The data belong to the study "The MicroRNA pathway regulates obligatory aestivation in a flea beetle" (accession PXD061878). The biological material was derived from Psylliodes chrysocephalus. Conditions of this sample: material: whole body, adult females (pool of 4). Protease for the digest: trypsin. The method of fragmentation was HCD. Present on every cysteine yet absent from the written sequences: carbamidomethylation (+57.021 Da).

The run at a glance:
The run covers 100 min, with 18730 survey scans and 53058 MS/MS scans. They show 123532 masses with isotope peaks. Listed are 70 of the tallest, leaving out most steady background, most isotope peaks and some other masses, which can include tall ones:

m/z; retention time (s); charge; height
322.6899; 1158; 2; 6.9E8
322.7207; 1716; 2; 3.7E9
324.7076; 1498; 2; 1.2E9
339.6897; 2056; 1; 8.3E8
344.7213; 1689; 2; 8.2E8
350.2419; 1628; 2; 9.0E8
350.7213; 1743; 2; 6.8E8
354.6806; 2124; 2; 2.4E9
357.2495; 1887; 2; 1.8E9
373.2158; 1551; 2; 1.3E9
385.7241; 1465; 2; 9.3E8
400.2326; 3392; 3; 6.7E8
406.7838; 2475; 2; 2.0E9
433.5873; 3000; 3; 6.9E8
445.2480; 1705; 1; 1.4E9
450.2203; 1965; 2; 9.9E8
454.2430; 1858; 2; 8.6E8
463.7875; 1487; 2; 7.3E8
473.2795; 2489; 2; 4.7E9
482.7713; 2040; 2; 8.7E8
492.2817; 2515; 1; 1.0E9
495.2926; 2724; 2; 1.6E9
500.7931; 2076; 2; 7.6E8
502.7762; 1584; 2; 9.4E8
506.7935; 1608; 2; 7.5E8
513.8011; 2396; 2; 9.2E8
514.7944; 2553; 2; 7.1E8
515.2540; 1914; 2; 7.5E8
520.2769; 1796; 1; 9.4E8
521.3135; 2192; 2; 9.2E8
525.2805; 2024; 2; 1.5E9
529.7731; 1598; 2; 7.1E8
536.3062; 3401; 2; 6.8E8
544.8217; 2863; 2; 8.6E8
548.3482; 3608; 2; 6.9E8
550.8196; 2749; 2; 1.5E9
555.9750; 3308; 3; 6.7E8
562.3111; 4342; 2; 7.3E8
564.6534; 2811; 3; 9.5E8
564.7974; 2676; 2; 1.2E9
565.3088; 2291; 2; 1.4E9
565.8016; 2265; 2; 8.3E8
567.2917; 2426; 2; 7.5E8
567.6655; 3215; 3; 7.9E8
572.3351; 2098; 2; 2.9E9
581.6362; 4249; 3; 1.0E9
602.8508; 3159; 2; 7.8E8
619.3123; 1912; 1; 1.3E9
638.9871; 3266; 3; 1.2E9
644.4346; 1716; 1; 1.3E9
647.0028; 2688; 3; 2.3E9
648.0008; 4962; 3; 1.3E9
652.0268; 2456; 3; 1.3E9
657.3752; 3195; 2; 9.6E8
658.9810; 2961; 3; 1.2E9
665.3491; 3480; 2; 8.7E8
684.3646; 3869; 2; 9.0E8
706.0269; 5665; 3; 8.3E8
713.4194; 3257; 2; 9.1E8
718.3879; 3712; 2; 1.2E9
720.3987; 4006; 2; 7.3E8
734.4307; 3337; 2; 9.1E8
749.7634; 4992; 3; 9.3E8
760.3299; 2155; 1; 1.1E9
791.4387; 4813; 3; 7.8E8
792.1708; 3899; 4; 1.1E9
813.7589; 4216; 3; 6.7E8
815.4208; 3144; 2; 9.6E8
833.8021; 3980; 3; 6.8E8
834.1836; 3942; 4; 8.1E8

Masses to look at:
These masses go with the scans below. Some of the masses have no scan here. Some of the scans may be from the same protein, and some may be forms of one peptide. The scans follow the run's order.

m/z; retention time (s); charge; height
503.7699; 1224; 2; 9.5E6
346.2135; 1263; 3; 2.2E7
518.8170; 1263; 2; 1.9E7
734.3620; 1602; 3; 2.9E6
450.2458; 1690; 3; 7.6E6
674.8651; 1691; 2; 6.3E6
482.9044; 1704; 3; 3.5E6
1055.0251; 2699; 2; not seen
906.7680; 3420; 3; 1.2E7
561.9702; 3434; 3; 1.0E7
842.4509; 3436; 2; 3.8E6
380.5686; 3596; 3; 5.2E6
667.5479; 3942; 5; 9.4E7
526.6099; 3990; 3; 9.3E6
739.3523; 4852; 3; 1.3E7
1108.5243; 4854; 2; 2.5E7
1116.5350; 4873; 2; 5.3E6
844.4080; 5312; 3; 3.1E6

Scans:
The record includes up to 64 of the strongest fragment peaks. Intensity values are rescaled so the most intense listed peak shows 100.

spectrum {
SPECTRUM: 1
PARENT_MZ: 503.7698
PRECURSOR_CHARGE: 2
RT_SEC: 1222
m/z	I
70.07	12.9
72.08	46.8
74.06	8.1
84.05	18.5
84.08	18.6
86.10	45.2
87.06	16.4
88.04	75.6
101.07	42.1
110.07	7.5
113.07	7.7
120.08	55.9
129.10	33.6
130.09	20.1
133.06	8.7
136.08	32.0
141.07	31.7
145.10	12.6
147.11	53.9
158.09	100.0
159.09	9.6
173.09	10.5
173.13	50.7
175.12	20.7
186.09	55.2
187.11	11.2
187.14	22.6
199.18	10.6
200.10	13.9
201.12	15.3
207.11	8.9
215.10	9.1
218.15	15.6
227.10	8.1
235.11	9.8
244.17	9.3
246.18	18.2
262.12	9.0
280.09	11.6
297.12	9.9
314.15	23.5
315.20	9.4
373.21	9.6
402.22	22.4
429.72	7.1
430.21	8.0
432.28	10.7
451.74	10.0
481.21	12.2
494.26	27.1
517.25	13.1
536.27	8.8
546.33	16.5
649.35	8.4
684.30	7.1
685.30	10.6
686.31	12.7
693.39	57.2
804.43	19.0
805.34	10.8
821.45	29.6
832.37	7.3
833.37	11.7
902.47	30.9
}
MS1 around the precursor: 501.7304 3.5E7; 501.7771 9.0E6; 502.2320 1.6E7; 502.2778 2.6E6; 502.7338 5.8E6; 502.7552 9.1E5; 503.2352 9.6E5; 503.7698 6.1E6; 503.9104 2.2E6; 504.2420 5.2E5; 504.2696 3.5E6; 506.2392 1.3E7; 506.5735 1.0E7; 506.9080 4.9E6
Interpretation: NAQFNSVVK (0.99)
Protein: 26S proteasome non-ATPase regulatory subunit 6 (PSYICH_LOCUS15534, A0A9P0GLI5)
What each peak is: y1 (147.11); y2 (246.18); y4 (432.28); y5 (546.33); y6 (693.39); y7 (821.45); b2 (186.09); b3 (314.15); y1-H2O (129.10); y1-NH3 (130.09); y7-NH3 (804.43); y7-H2O^2+ (402.22); b3-NH3 (297.12); a1 (87.06); a2 (158.09); int. SV (187.11); int. AQ (200.10); int. FN (262.12); imm V (72.08); imm Q-NH3 (84.05); imm K-NH3 (84.08); imm Q (101.07); imm F (120.08)

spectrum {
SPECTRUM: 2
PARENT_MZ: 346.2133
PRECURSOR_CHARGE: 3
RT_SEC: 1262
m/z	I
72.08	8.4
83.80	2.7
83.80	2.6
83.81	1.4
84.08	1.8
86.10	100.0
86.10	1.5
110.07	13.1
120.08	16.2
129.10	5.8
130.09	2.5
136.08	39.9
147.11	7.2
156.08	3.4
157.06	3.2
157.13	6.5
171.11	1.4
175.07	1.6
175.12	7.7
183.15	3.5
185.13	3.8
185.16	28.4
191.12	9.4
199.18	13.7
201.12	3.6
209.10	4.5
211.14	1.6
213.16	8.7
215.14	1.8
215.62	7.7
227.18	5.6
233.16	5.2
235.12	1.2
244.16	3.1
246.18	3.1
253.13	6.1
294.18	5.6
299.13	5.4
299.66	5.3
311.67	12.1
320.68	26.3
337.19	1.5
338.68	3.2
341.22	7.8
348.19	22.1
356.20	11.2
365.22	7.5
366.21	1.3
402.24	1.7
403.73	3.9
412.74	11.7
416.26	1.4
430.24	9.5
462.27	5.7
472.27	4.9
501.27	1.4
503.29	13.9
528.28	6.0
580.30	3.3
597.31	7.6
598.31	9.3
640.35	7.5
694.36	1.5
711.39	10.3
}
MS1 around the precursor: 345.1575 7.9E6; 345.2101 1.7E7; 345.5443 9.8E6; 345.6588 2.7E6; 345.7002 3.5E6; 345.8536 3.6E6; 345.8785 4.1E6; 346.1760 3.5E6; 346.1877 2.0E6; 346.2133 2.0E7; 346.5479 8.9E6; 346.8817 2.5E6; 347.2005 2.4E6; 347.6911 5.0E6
Interpretation: IVLAHTNLR (0.99)
Protein: Bifunctional purine biosynthesis protein ATIC (PSYICH_LOCUS1701, A0A9P0CFK2)
What each peak is: y1 (175.12); y3 (402.24); y4 (503.29); y5 (640.35); y5^2+ (320.68); y6 (711.39); y6^2+ (356.20); y7^2+ (412.74); y8^2+ (462.27); b2 (213.16); y5-H2O^2+ (311.67); y6-NH3 (694.36); y7-H2O^2+ (403.73); b7-H2O^2+ (366.21); a2 (185.16); int. LA-CO (157.13); int. LA (185.13); int. AH (209.10); imm V (72.08); imm L/I (86.10); imm H (110.07)

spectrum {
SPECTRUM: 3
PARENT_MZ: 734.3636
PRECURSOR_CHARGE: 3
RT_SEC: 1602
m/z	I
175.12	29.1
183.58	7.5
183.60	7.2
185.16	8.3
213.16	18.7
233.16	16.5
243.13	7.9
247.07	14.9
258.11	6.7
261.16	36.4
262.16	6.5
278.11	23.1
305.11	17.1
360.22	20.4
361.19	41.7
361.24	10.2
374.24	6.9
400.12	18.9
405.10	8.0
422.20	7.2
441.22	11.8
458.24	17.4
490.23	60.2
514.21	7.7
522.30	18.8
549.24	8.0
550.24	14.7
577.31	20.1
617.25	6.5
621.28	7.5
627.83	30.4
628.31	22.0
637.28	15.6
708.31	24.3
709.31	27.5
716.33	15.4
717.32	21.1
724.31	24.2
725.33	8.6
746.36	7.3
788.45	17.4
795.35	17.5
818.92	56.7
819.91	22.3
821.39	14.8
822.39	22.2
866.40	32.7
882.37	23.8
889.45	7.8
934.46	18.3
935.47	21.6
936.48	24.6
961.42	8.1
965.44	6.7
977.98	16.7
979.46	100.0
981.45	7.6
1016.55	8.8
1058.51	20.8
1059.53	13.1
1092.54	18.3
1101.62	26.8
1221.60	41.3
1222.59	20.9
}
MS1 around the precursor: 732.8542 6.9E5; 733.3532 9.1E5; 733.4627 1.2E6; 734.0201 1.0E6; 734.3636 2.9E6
Interpretation: SVQEHGVEILEPSASSSSNSR with an M+1 precursor (0.80)
Protein: NSFL1 cofactor p47 (PSYICH_LOCUS3649, A0A9P0CI14), if the peptide is right
What each peak is: y1 (175.12); y5 (550.24); y6 (637.28); y7 (724.31); y8 (795.35); y9 (882.37); y10 (979.46); y10^2+ (490.23); b8 (866.40); b10 (1092.54); b11 (1221.60); y10-H2O (961.42); y18-H2O^2+ (934.46)

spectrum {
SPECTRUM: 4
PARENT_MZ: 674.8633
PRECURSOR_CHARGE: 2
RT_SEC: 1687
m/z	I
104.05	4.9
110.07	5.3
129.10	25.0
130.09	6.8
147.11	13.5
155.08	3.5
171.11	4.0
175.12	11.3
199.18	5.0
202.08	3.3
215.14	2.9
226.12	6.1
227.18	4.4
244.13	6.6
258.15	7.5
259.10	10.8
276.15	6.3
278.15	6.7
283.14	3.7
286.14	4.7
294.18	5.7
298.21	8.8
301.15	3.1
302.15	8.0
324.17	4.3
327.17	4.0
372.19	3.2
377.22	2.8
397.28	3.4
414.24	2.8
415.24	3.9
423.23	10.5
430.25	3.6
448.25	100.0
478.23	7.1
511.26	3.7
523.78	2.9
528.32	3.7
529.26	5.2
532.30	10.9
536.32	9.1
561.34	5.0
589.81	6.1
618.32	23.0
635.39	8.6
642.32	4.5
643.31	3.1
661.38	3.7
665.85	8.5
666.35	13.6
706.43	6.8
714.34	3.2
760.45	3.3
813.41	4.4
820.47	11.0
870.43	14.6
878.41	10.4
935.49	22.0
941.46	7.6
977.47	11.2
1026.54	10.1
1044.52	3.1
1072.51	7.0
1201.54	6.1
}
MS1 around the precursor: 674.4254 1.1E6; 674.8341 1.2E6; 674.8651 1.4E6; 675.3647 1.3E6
Interpretation: IGDKDNAVITFR (0.99)
Protein: 26S proteasome non-ATPase regulatory subunit 6 (PSYICH_LOCUS15534, A0A9P0GLI5)
What each peak is: y1 (175.12); y3 (423.23); y4 (536.32); y5 (635.39); y6 (706.43); y7 (820.47); y8 (935.49); y9^2+ (532.30); y10^2+ (589.81); y11^2+ (618.32); b2 (171.11); b3 (286.14); b4 (414.24); b5 (529.26); b7 (714.34); b8 (813.41); y9-NH3^2+ (523.78); b5-H2O (511.26); a3 (258.15); precursor-NH3^2+ (666.35); int. GDK (301.15)

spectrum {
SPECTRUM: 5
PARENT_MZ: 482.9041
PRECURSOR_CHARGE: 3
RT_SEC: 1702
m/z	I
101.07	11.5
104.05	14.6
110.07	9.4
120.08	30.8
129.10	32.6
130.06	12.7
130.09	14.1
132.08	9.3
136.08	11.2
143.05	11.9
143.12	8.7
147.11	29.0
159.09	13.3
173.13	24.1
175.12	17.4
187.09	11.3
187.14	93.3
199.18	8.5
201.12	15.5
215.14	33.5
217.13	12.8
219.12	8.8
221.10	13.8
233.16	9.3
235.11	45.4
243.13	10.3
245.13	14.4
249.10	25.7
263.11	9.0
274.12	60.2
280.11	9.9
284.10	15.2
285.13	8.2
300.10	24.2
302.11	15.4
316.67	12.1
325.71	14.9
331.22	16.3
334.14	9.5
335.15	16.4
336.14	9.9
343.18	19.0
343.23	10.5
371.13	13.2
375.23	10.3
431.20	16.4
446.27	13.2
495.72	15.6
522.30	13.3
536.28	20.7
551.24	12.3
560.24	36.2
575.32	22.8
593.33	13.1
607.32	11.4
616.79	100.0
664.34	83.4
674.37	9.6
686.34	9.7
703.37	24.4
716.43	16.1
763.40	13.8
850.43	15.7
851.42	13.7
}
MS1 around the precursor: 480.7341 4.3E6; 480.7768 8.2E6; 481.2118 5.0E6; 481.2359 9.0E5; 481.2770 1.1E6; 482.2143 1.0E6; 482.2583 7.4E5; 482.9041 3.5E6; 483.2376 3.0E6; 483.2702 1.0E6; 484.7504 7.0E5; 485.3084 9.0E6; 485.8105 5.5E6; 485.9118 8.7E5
Interpretation: TLIEEGGDWDRR (0.99)
Protein: 26S proteasome non-ATPase regulatory subunit 6 (PSYICH_LOCUS15534, A0A9P0GLI5)
What each peak is: y1 (175.12); y2 (331.22); y4^2+ (316.67); y7^2+ (431.20); y8^2+ (495.72); y9^2+ (560.24); y10^2+ (616.79); b2 (215.14); y9-H2O^2+ (551.24); a2 (187.14); imm W (159.09)

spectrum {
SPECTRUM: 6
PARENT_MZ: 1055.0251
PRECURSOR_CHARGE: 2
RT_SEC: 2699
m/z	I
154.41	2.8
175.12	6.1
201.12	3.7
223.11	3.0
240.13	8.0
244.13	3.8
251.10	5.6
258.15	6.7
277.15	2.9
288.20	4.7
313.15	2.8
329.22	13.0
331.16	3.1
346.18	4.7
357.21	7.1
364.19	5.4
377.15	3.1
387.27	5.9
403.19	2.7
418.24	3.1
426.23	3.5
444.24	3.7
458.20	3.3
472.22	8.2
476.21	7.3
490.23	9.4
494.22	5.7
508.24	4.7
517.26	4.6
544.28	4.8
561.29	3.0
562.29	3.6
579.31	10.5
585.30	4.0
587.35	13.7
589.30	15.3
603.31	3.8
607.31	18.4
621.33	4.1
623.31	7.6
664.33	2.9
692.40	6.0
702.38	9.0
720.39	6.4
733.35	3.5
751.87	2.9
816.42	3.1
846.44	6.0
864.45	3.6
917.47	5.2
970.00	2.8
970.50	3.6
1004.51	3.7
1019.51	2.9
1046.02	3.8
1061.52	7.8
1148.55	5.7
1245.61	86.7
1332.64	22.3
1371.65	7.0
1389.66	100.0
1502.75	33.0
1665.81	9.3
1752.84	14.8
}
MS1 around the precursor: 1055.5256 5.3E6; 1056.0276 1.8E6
Interpretation: LSGVSYIGSPSGSTNDAEVIR (0.99)
Protein: Bifunctional purine biosynthesis protein ATIC (PSYICH_LOCUS1701, A0A9P0CFK2)
What each peak is: y1 (175.12); y2 (288.20); y3 (387.27); y5 (587.35); y6 (702.38); y7 (816.42); y8 (917.47); y9 (1004.51); y10 (1061.52); y11 (1148.55); y12 (1245.61); y12^2+ (623.31); y13 (1332.64); y14 (1389.66); y15 (1502.75); y15^2+ (751.87); y16 (1665.81); y17 (1752.84); b2 (201.12); b3 (258.15); b4 (357.21); b5 (444.24); b6 (607.31); b7 (720.39); b9 (864.45); y14-H2O (1371.65); b3-H2O (240.13); b5-H2O (426.23); b6-H2O (589.30); b9-H2O (846.44); a4 (329.22); a6 (579.31); a7 (692.40); precursor-H2O^2+ (1046.02); int. SY-CO (223.11); int. SGV (244.13); int. SY (251.10); int. YI (277.15); int. SGVS (331.16); int. SYI-H2O (346.18); int. SYI (364.19)

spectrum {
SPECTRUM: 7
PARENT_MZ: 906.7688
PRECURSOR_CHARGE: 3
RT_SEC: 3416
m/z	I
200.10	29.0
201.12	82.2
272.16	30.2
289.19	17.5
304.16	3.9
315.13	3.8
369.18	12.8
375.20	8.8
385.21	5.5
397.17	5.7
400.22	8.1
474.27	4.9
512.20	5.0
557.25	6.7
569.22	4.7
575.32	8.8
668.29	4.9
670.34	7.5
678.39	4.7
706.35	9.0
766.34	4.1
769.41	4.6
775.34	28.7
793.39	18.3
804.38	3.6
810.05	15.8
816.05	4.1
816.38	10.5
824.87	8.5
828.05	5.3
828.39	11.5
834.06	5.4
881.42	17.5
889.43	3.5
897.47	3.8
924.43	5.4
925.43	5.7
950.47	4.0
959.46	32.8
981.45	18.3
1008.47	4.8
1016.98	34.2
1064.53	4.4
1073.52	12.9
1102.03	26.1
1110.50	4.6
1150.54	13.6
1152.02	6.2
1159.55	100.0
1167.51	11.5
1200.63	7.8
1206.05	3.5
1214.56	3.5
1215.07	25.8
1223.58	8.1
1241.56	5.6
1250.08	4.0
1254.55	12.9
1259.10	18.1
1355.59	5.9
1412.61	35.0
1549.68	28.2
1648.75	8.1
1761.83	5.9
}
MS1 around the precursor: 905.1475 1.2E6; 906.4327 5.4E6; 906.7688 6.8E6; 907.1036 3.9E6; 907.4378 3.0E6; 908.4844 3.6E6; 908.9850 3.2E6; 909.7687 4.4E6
Interpretation: no reliable match

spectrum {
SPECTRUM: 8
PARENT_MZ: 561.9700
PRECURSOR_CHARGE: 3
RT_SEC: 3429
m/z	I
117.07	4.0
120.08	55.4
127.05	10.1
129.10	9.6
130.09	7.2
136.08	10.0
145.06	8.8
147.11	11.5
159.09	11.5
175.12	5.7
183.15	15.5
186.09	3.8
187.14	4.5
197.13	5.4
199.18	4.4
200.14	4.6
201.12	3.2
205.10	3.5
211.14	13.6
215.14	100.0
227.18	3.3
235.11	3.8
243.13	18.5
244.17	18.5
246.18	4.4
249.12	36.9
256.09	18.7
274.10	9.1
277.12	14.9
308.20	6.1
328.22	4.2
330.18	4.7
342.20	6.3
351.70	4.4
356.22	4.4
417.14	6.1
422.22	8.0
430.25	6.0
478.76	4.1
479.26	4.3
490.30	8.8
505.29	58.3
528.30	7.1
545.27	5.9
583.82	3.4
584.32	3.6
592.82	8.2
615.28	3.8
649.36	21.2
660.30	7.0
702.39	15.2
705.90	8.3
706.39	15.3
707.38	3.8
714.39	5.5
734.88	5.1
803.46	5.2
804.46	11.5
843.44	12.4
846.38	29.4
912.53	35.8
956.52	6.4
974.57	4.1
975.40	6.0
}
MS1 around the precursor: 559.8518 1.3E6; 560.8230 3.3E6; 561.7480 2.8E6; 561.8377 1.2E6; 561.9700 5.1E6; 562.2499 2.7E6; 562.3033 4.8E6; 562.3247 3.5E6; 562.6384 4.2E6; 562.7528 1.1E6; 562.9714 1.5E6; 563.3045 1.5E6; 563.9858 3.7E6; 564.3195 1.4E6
Interpretation: GSEILEVLHSEPFVK (0.99)
Protein: 26S proteasome non-ATPase regulatory subunit 6 (PSYICH_LOCUS15534, A0A9P0GLI5)
What each peak is: y1 (147.11); y2 (246.18); y3^2+ (197.13); y4 (490.30); y7 (843.44); y7^2+ (422.22); y8 (956.52); y8^2+ (478.76); y9^2+ (528.30); y10^2+ (592.82); y11^2+ (649.36); y12^2+ (705.90); b2 (145.06); b3 (274.10); y1-H2O (129.10); y1-NH3 (130.09); y10-H2O^2+ (583.82); b2-H2O (127.05); b3-H2O (256.09); a2 (117.07); int. LEV (342.20); int. EIL (356.22); int. EVLH (479.26); imm F (120.08); y10-H2O^2+ isotope (584.32)
Likely interfering peptide: FEWDDWPK (2+), giving y2 (244.17); b2 (277.12); y3 (430.25); y4 (545.27); y5 (660.30); y6 (846.38)

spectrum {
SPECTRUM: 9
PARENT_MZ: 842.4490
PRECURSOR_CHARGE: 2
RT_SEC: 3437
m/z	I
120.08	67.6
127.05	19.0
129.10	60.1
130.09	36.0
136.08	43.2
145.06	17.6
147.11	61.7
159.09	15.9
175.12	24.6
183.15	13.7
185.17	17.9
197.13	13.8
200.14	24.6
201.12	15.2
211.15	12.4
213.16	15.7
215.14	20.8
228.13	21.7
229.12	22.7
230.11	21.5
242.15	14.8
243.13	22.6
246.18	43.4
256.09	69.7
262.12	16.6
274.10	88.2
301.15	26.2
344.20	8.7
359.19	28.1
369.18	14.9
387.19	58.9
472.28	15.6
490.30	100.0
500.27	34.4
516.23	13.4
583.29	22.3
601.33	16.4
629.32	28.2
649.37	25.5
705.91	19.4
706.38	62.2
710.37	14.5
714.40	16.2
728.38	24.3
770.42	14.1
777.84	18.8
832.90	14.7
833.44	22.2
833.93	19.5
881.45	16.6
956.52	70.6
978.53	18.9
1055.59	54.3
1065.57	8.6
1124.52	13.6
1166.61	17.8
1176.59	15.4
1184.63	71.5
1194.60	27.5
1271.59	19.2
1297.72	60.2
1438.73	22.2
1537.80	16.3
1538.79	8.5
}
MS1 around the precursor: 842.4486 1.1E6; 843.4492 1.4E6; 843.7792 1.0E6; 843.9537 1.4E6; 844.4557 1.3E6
The same neutral mass as scan 8, in a different charge state and at about the same time. Recurring here: scan 8's b2, b3, y1, y2, y4, y8, y11^2+ and y12^2+.
Interpretation: GSEILEVLHSEPFVK (0.99)
Protein: 26S proteasome non-ATPase regulatory subunit 6 (PSYICH_LOCUS15534, A0A9P0GLI5)
What each peak is: y1 (147.11); y2 (246.18); y4 (490.30); y6 (706.38); y8 (956.52); y9 (1055.59); y10 (1184.63); y11 (1297.72); y11^2+ (649.37); y12^2+ (705.91); y13^2+ (770.42); b2 (145.06); b3 (274.10); b4 (387.19); b5 (500.27); b6 (629.32); b7 (728.38); b9 (978.53); b10 (1065.57); b11 (1194.60); b13 (1438.73); b14 (1537.80); y1-H2O (129.10); y1-NH3 (130.09); y5-H2O (601.33); y10-H2O (1166.61); b2-H2O (127.05); b3-H2O (256.09); b4-H2O (369.18); b7-H2O (710.37); b11-H2O (1176.59); a4 (359.19); a5 (472.28); precursor-H2O^2+ (833.44); precursor-NH3^2+ (833.93); int. VL-CO (185.17); int. EV-CO (201.12); int. VL (213.16); int. EI-CO (215.14); int. EV (229.12); int. EI (243.13); int. PFV (344.20); imm F (120.08)

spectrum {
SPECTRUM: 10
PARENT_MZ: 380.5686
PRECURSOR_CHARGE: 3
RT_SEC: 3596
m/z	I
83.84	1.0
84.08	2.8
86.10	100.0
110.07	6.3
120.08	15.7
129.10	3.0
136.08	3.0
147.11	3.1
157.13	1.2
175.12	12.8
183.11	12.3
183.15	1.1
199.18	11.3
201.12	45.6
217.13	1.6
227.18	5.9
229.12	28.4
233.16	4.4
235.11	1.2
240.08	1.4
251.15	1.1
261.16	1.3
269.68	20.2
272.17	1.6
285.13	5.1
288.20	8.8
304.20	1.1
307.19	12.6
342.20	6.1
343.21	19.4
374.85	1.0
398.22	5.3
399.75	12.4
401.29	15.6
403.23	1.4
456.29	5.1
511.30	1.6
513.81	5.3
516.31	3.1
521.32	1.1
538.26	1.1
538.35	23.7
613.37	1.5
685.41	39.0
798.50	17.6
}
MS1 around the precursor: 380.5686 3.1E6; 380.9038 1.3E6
Interpretation: LDIIFHLIR (0.99)
Protein: 26S proteasome non-ATPase regulatory subunit 6 (PSYICH_LOCUS15534, A0A9P0GLI5)
What each peak is: y1 (175.12); y2 (288.20); y3 (401.29); y4 (538.35); y4^2+ (269.68); y5 (685.41); y5^2+ (343.21); y6 (798.50); y6^2+ (399.75); y7^2+ (456.29); y8^2+ (513.81); b2 (229.12); b3 (342.20); y4-NH3 (521.32); y4-NH3^2+ (261.16); a2 (201.12); int. II-CO (199.18); int. II (227.18); int. HL (251.15); int. FH (285.13); int. IFH (398.22); int. IIFH (511.30); imm L/I (86.10); imm H (110.07); imm F (120.08)

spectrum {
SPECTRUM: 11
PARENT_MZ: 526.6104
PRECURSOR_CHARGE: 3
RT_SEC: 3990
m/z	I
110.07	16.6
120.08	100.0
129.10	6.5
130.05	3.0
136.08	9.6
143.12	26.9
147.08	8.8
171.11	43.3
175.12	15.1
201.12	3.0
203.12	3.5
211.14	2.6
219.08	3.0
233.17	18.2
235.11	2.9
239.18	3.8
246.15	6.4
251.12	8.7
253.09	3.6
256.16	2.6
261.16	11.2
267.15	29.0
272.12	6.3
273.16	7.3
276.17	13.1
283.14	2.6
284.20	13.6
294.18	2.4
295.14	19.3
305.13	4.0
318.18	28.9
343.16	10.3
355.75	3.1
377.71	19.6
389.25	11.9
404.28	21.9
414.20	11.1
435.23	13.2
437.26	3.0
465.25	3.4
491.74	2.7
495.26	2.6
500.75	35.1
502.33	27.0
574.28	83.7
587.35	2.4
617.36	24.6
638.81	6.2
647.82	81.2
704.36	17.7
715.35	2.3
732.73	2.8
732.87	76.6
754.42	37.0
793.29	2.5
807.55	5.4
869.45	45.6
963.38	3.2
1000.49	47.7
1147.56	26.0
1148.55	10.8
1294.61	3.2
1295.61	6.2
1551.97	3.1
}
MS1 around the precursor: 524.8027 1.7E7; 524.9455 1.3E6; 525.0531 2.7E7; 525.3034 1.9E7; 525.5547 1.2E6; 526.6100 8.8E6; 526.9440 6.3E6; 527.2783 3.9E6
Interpretation: IGLFFMDHDLITR (0.99)
Protein: 26S proteasome non-ATPase regulatory subunit 6 (PSYICH_LOCUS15534, A0A9P0GLI5)
What each peak is: y1 (175.12); y2 (276.17); y3 (389.25); y4 (502.33); y5 (617.36); y6 (754.42); y6^2+ (377.71); y7 (869.45); y7^2+ (435.23); y8 (1000.49); y8^2+ (500.75); y9 (1147.56); y9^2+ (574.28); y10^2+ (647.82); y11^2+ (704.36); y12^2+ (732.87); b2 (171.11); b3 (284.20); y10-H2O^2+ (638.81); a2 (143.12); int. LF-CO (233.17); int. DH (253.09); int. LF (261.16); int. FF-CO (267.15); int. FF (295.14); int. GLF (318.18); int. GLFF (465.25); imm H (110.07); imm F (120.08)

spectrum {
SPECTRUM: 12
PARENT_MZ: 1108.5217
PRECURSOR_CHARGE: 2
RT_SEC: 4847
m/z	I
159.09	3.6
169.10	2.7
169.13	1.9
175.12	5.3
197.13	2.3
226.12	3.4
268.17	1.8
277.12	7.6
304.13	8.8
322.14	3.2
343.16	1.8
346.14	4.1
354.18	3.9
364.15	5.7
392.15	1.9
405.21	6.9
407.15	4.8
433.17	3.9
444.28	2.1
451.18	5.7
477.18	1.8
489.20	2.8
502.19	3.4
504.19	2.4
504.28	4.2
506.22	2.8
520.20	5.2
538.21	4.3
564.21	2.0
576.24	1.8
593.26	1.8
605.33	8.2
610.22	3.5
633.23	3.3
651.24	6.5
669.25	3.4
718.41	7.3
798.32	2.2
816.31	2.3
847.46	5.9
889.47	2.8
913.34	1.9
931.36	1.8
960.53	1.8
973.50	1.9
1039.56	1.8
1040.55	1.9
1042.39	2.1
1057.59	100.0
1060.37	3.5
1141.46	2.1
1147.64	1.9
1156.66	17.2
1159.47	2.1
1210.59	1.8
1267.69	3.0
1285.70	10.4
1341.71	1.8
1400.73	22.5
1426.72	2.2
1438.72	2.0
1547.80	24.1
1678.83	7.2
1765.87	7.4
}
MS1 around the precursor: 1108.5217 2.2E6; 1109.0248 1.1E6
Interpretation: SSFESMFDEVPIELTVTER (0.99)
Protein: Bifunctional purine biosynthesis protein ATIC (PSYICH_LOCUS1701, A0A9P0CFK2)
What each peak is: y1 (175.12); y3 (405.21); y4 (504.28); y5 (605.33); y6 (718.41); y7 (847.46); y8 (960.53); y9 (1057.59); y10 (1156.66); y11 (1285.70); y12 (1400.73); y13 (1547.80); y14 (1678.83); y15 (1765.87); b3 (322.14); b4 (451.18); b5 (538.21); b6 (669.25); b7 (816.31); b8 (931.36); b10 (1159.47); y9-NH3 (1040.55); y11-H2O (1267.69); b3-H2O (304.13); b4-H2O (433.17); b5-H2O (520.20); b6-H2O (651.24); b7-H2O (798.32); b8-H2O (913.34); b9-H2O (1042.39); b10-H2O (1141.46); int. VP-CO (169.13); int. VP (197.13); int. FE (277.12); int. SFE-H2O (346.14); int. SFE (364.15); int. FDE (392.15)

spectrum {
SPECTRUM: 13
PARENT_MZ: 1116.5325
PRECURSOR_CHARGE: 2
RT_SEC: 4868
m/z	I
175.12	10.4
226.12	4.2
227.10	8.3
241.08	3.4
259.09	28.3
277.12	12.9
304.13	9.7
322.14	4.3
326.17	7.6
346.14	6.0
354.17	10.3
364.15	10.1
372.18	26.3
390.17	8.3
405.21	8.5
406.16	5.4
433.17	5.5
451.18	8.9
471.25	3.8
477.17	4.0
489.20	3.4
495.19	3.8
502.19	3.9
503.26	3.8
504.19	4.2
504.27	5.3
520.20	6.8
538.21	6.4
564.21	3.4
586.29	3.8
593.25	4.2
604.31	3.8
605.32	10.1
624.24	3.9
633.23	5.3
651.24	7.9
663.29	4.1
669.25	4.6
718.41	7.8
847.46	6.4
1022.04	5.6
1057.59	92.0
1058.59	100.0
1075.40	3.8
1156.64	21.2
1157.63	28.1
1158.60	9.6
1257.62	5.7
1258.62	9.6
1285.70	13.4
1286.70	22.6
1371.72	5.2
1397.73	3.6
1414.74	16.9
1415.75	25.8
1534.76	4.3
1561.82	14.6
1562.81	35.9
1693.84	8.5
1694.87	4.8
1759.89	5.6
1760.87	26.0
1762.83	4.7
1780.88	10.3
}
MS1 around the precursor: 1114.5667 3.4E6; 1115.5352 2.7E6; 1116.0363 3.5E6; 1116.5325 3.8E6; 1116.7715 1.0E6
Relative to scan 12, the neutral mass is about 16.02 Da heavier. Recurring here: scan 12's y3, y4, y5, y6, y7, y9, y10 and y11.
Interpretation: SSFESM(ox)FDEVPIELTVTER (0.90)
Protein: Bifunctional purine biosynthesis protein ATIC (PSYICH_LOCUS1701, A0A9P0CFK2)
What each peak is: y1 (175.12); y3 (405.21); y4 (504.27); y5 (605.32); y6 (718.41); y7 (847.46); y9 (1057.59); y10 (1156.64); y11 (1285.70); b3 (322.14); b4 (451.18); b5 (538.21); b3-H2O (304.13); b4-H2O (433.17); b5-H2O (520.20); int. EVP (326.17); int. SFE-H2O (346.14); int. SFE (364.15); y9 isotope (1058.59)

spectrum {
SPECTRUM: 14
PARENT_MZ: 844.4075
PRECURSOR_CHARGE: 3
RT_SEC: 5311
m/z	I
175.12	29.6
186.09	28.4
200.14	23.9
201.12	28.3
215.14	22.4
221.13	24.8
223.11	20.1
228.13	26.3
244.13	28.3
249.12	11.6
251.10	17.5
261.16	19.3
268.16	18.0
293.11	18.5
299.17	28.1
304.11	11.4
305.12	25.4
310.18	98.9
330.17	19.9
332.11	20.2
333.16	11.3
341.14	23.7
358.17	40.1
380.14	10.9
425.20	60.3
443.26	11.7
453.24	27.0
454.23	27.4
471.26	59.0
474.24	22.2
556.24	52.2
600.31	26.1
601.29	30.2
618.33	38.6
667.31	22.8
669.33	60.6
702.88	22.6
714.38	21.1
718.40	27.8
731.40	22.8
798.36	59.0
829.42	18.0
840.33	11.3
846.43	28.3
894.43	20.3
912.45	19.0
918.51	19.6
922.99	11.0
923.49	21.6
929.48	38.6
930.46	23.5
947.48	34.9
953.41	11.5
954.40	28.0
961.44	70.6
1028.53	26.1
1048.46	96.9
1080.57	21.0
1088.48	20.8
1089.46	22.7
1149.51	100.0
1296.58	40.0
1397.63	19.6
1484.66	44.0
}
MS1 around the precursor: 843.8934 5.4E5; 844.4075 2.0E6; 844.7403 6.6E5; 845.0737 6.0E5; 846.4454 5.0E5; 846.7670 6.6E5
Interpretation: TAANLFLDTVSTFTSYELMDYK with an M+1 precursor (0.99)
Protein: 26S proteasome non-ATPase regulatory subunit 6 (PSYICH_LOCUS15534, A0A9P0GLI5)
What each peak is: y2 (310.18); y3 (425.20); y4 (556.24); y5 (669.33); y6 (798.36); y7 (961.44); y8 (1048.46); y9 (1149.51); y10 (1296.58); y11 (1397.63); y12 (1484.66); b3 (244.13); b4 (358.17); b5 (471.26); b7 (731.40); b8 (846.43); b9 (947.48); b4-NH3 (341.14); b5-H2O (453.24); b5-NH3 (454.23); b6-H2O (600.31); b6-NH3 (601.29); b7-NH3 (714.38); b8-NH3 (829.42); b9-H2O (929.48); b9-NH3 (930.46); b10-H2O (1028.53); a5 (443.26); int. AN (186.09); int. NL-CO (200.14); int. TV (201.12); int. TF-CO (221.13); int. SY-CO (223.11); int. NL (228.13); int. TF (249.12); int. SY (251.10); int. LF (261.16); int. YE (293.11); int. ANL (299.17); int. LDT (330.17); int. SYE (380.14)

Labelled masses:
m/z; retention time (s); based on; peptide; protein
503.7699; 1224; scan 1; NAQFNSVVK; 26S proteasome non-ATPase regulatory subunit 6 (A0A9P0GLI5)
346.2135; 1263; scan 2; IVLAHTNLR; Bifunctional purine biosynthesis protein ATIC (A0A9P0CFK2)
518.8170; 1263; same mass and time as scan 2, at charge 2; IVLAHTNLR; Bifunctional purine biosynthesis protein ATIC (A0A9P0CFK2)
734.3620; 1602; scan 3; SVQEHGVEILEPSASSSSNSR with an M+1 precursor (uncertain); NSFL1 cofactor p47 (A0A9P0CI14), if the peptide is right
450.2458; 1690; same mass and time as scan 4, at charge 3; IGDKDNAVITFR; 26S proteasome non-ATPase regulatory subunit 6 (A0A9P0GLI5)
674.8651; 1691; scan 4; IGDKDNAVITFR; 26S proteasome non-ATPase regulatory subunit 6 (A0A9P0GLI5)
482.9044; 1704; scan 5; TLIEEGGDWDRR; 26S proteasome non-ATPase regulatory subunit 6 (A0A9P0GLI5)
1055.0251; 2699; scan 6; LSGVSYIGSPSGSTNDAEVIR; Bifunctional purine biosynthesis protein ATIC (A0A9P0CFK2)
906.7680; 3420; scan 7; not assigned; -
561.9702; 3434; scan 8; GSEILEVLHSEPFVK; 26S proteasome non-ATPase regulatory subunit 6 (A0A9P0GLI5)
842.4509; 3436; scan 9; GSEILEVLHSEPFVK; 26S proteasome non-ATPase regulatory subunit 6 (A0A9P0GLI5)
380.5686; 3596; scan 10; LDIIFHLIR; 26S proteasome non-ATPase regulatory subunit 6 (A0A9P0GLI5)
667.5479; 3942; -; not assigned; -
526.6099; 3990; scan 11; IGLFFMDHDLITR; 26S proteasome non-ATPase regulatory subunit 6 (A0A9P0GLI5)
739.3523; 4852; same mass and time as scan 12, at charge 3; SSFESMFDEVPIELTVTER; Bifunctional purine biosynthesis protein ATIC (A0A9P0CFK2)
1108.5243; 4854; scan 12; SSFESMFDEVPIELTVTER; Bifunctional purine biosynthesis protein ATIC (A0A9P0CFK2)
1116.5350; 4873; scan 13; SSFESM(ox)FDEVPIELTVTER; Bifunctional purine biosynthesis protein ATIC (A0A9P0CFK2)
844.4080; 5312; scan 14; TAANLFLDTVSTFTSYELMDYK with an M+1 precursor; 26S proteasome non-ATPase regulatory subunit 6 (A0A9P0GLI5)

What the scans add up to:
- Scans 1, 4, 5, 8, 9, 10, 11 and 14: 7 peptides of 26S proteasome non-ATPase regulatory subunit 6 (PSYICH_LOCUS15534, A0A9P0GLI5). These scans cover residues 114-125, 138-159, 166-177, 196-217, 243-257 and 363-371 of its 389 residues.
- Scans 2, 6, 12 and 13: 3 peptides of Bifunctional purine biosynthesis protein ATIC (PSYICH_LOCUS1701, A0A9P0CFK2). These scans cover residues 508-526, 555-575 and 582-590 of its 594 residues.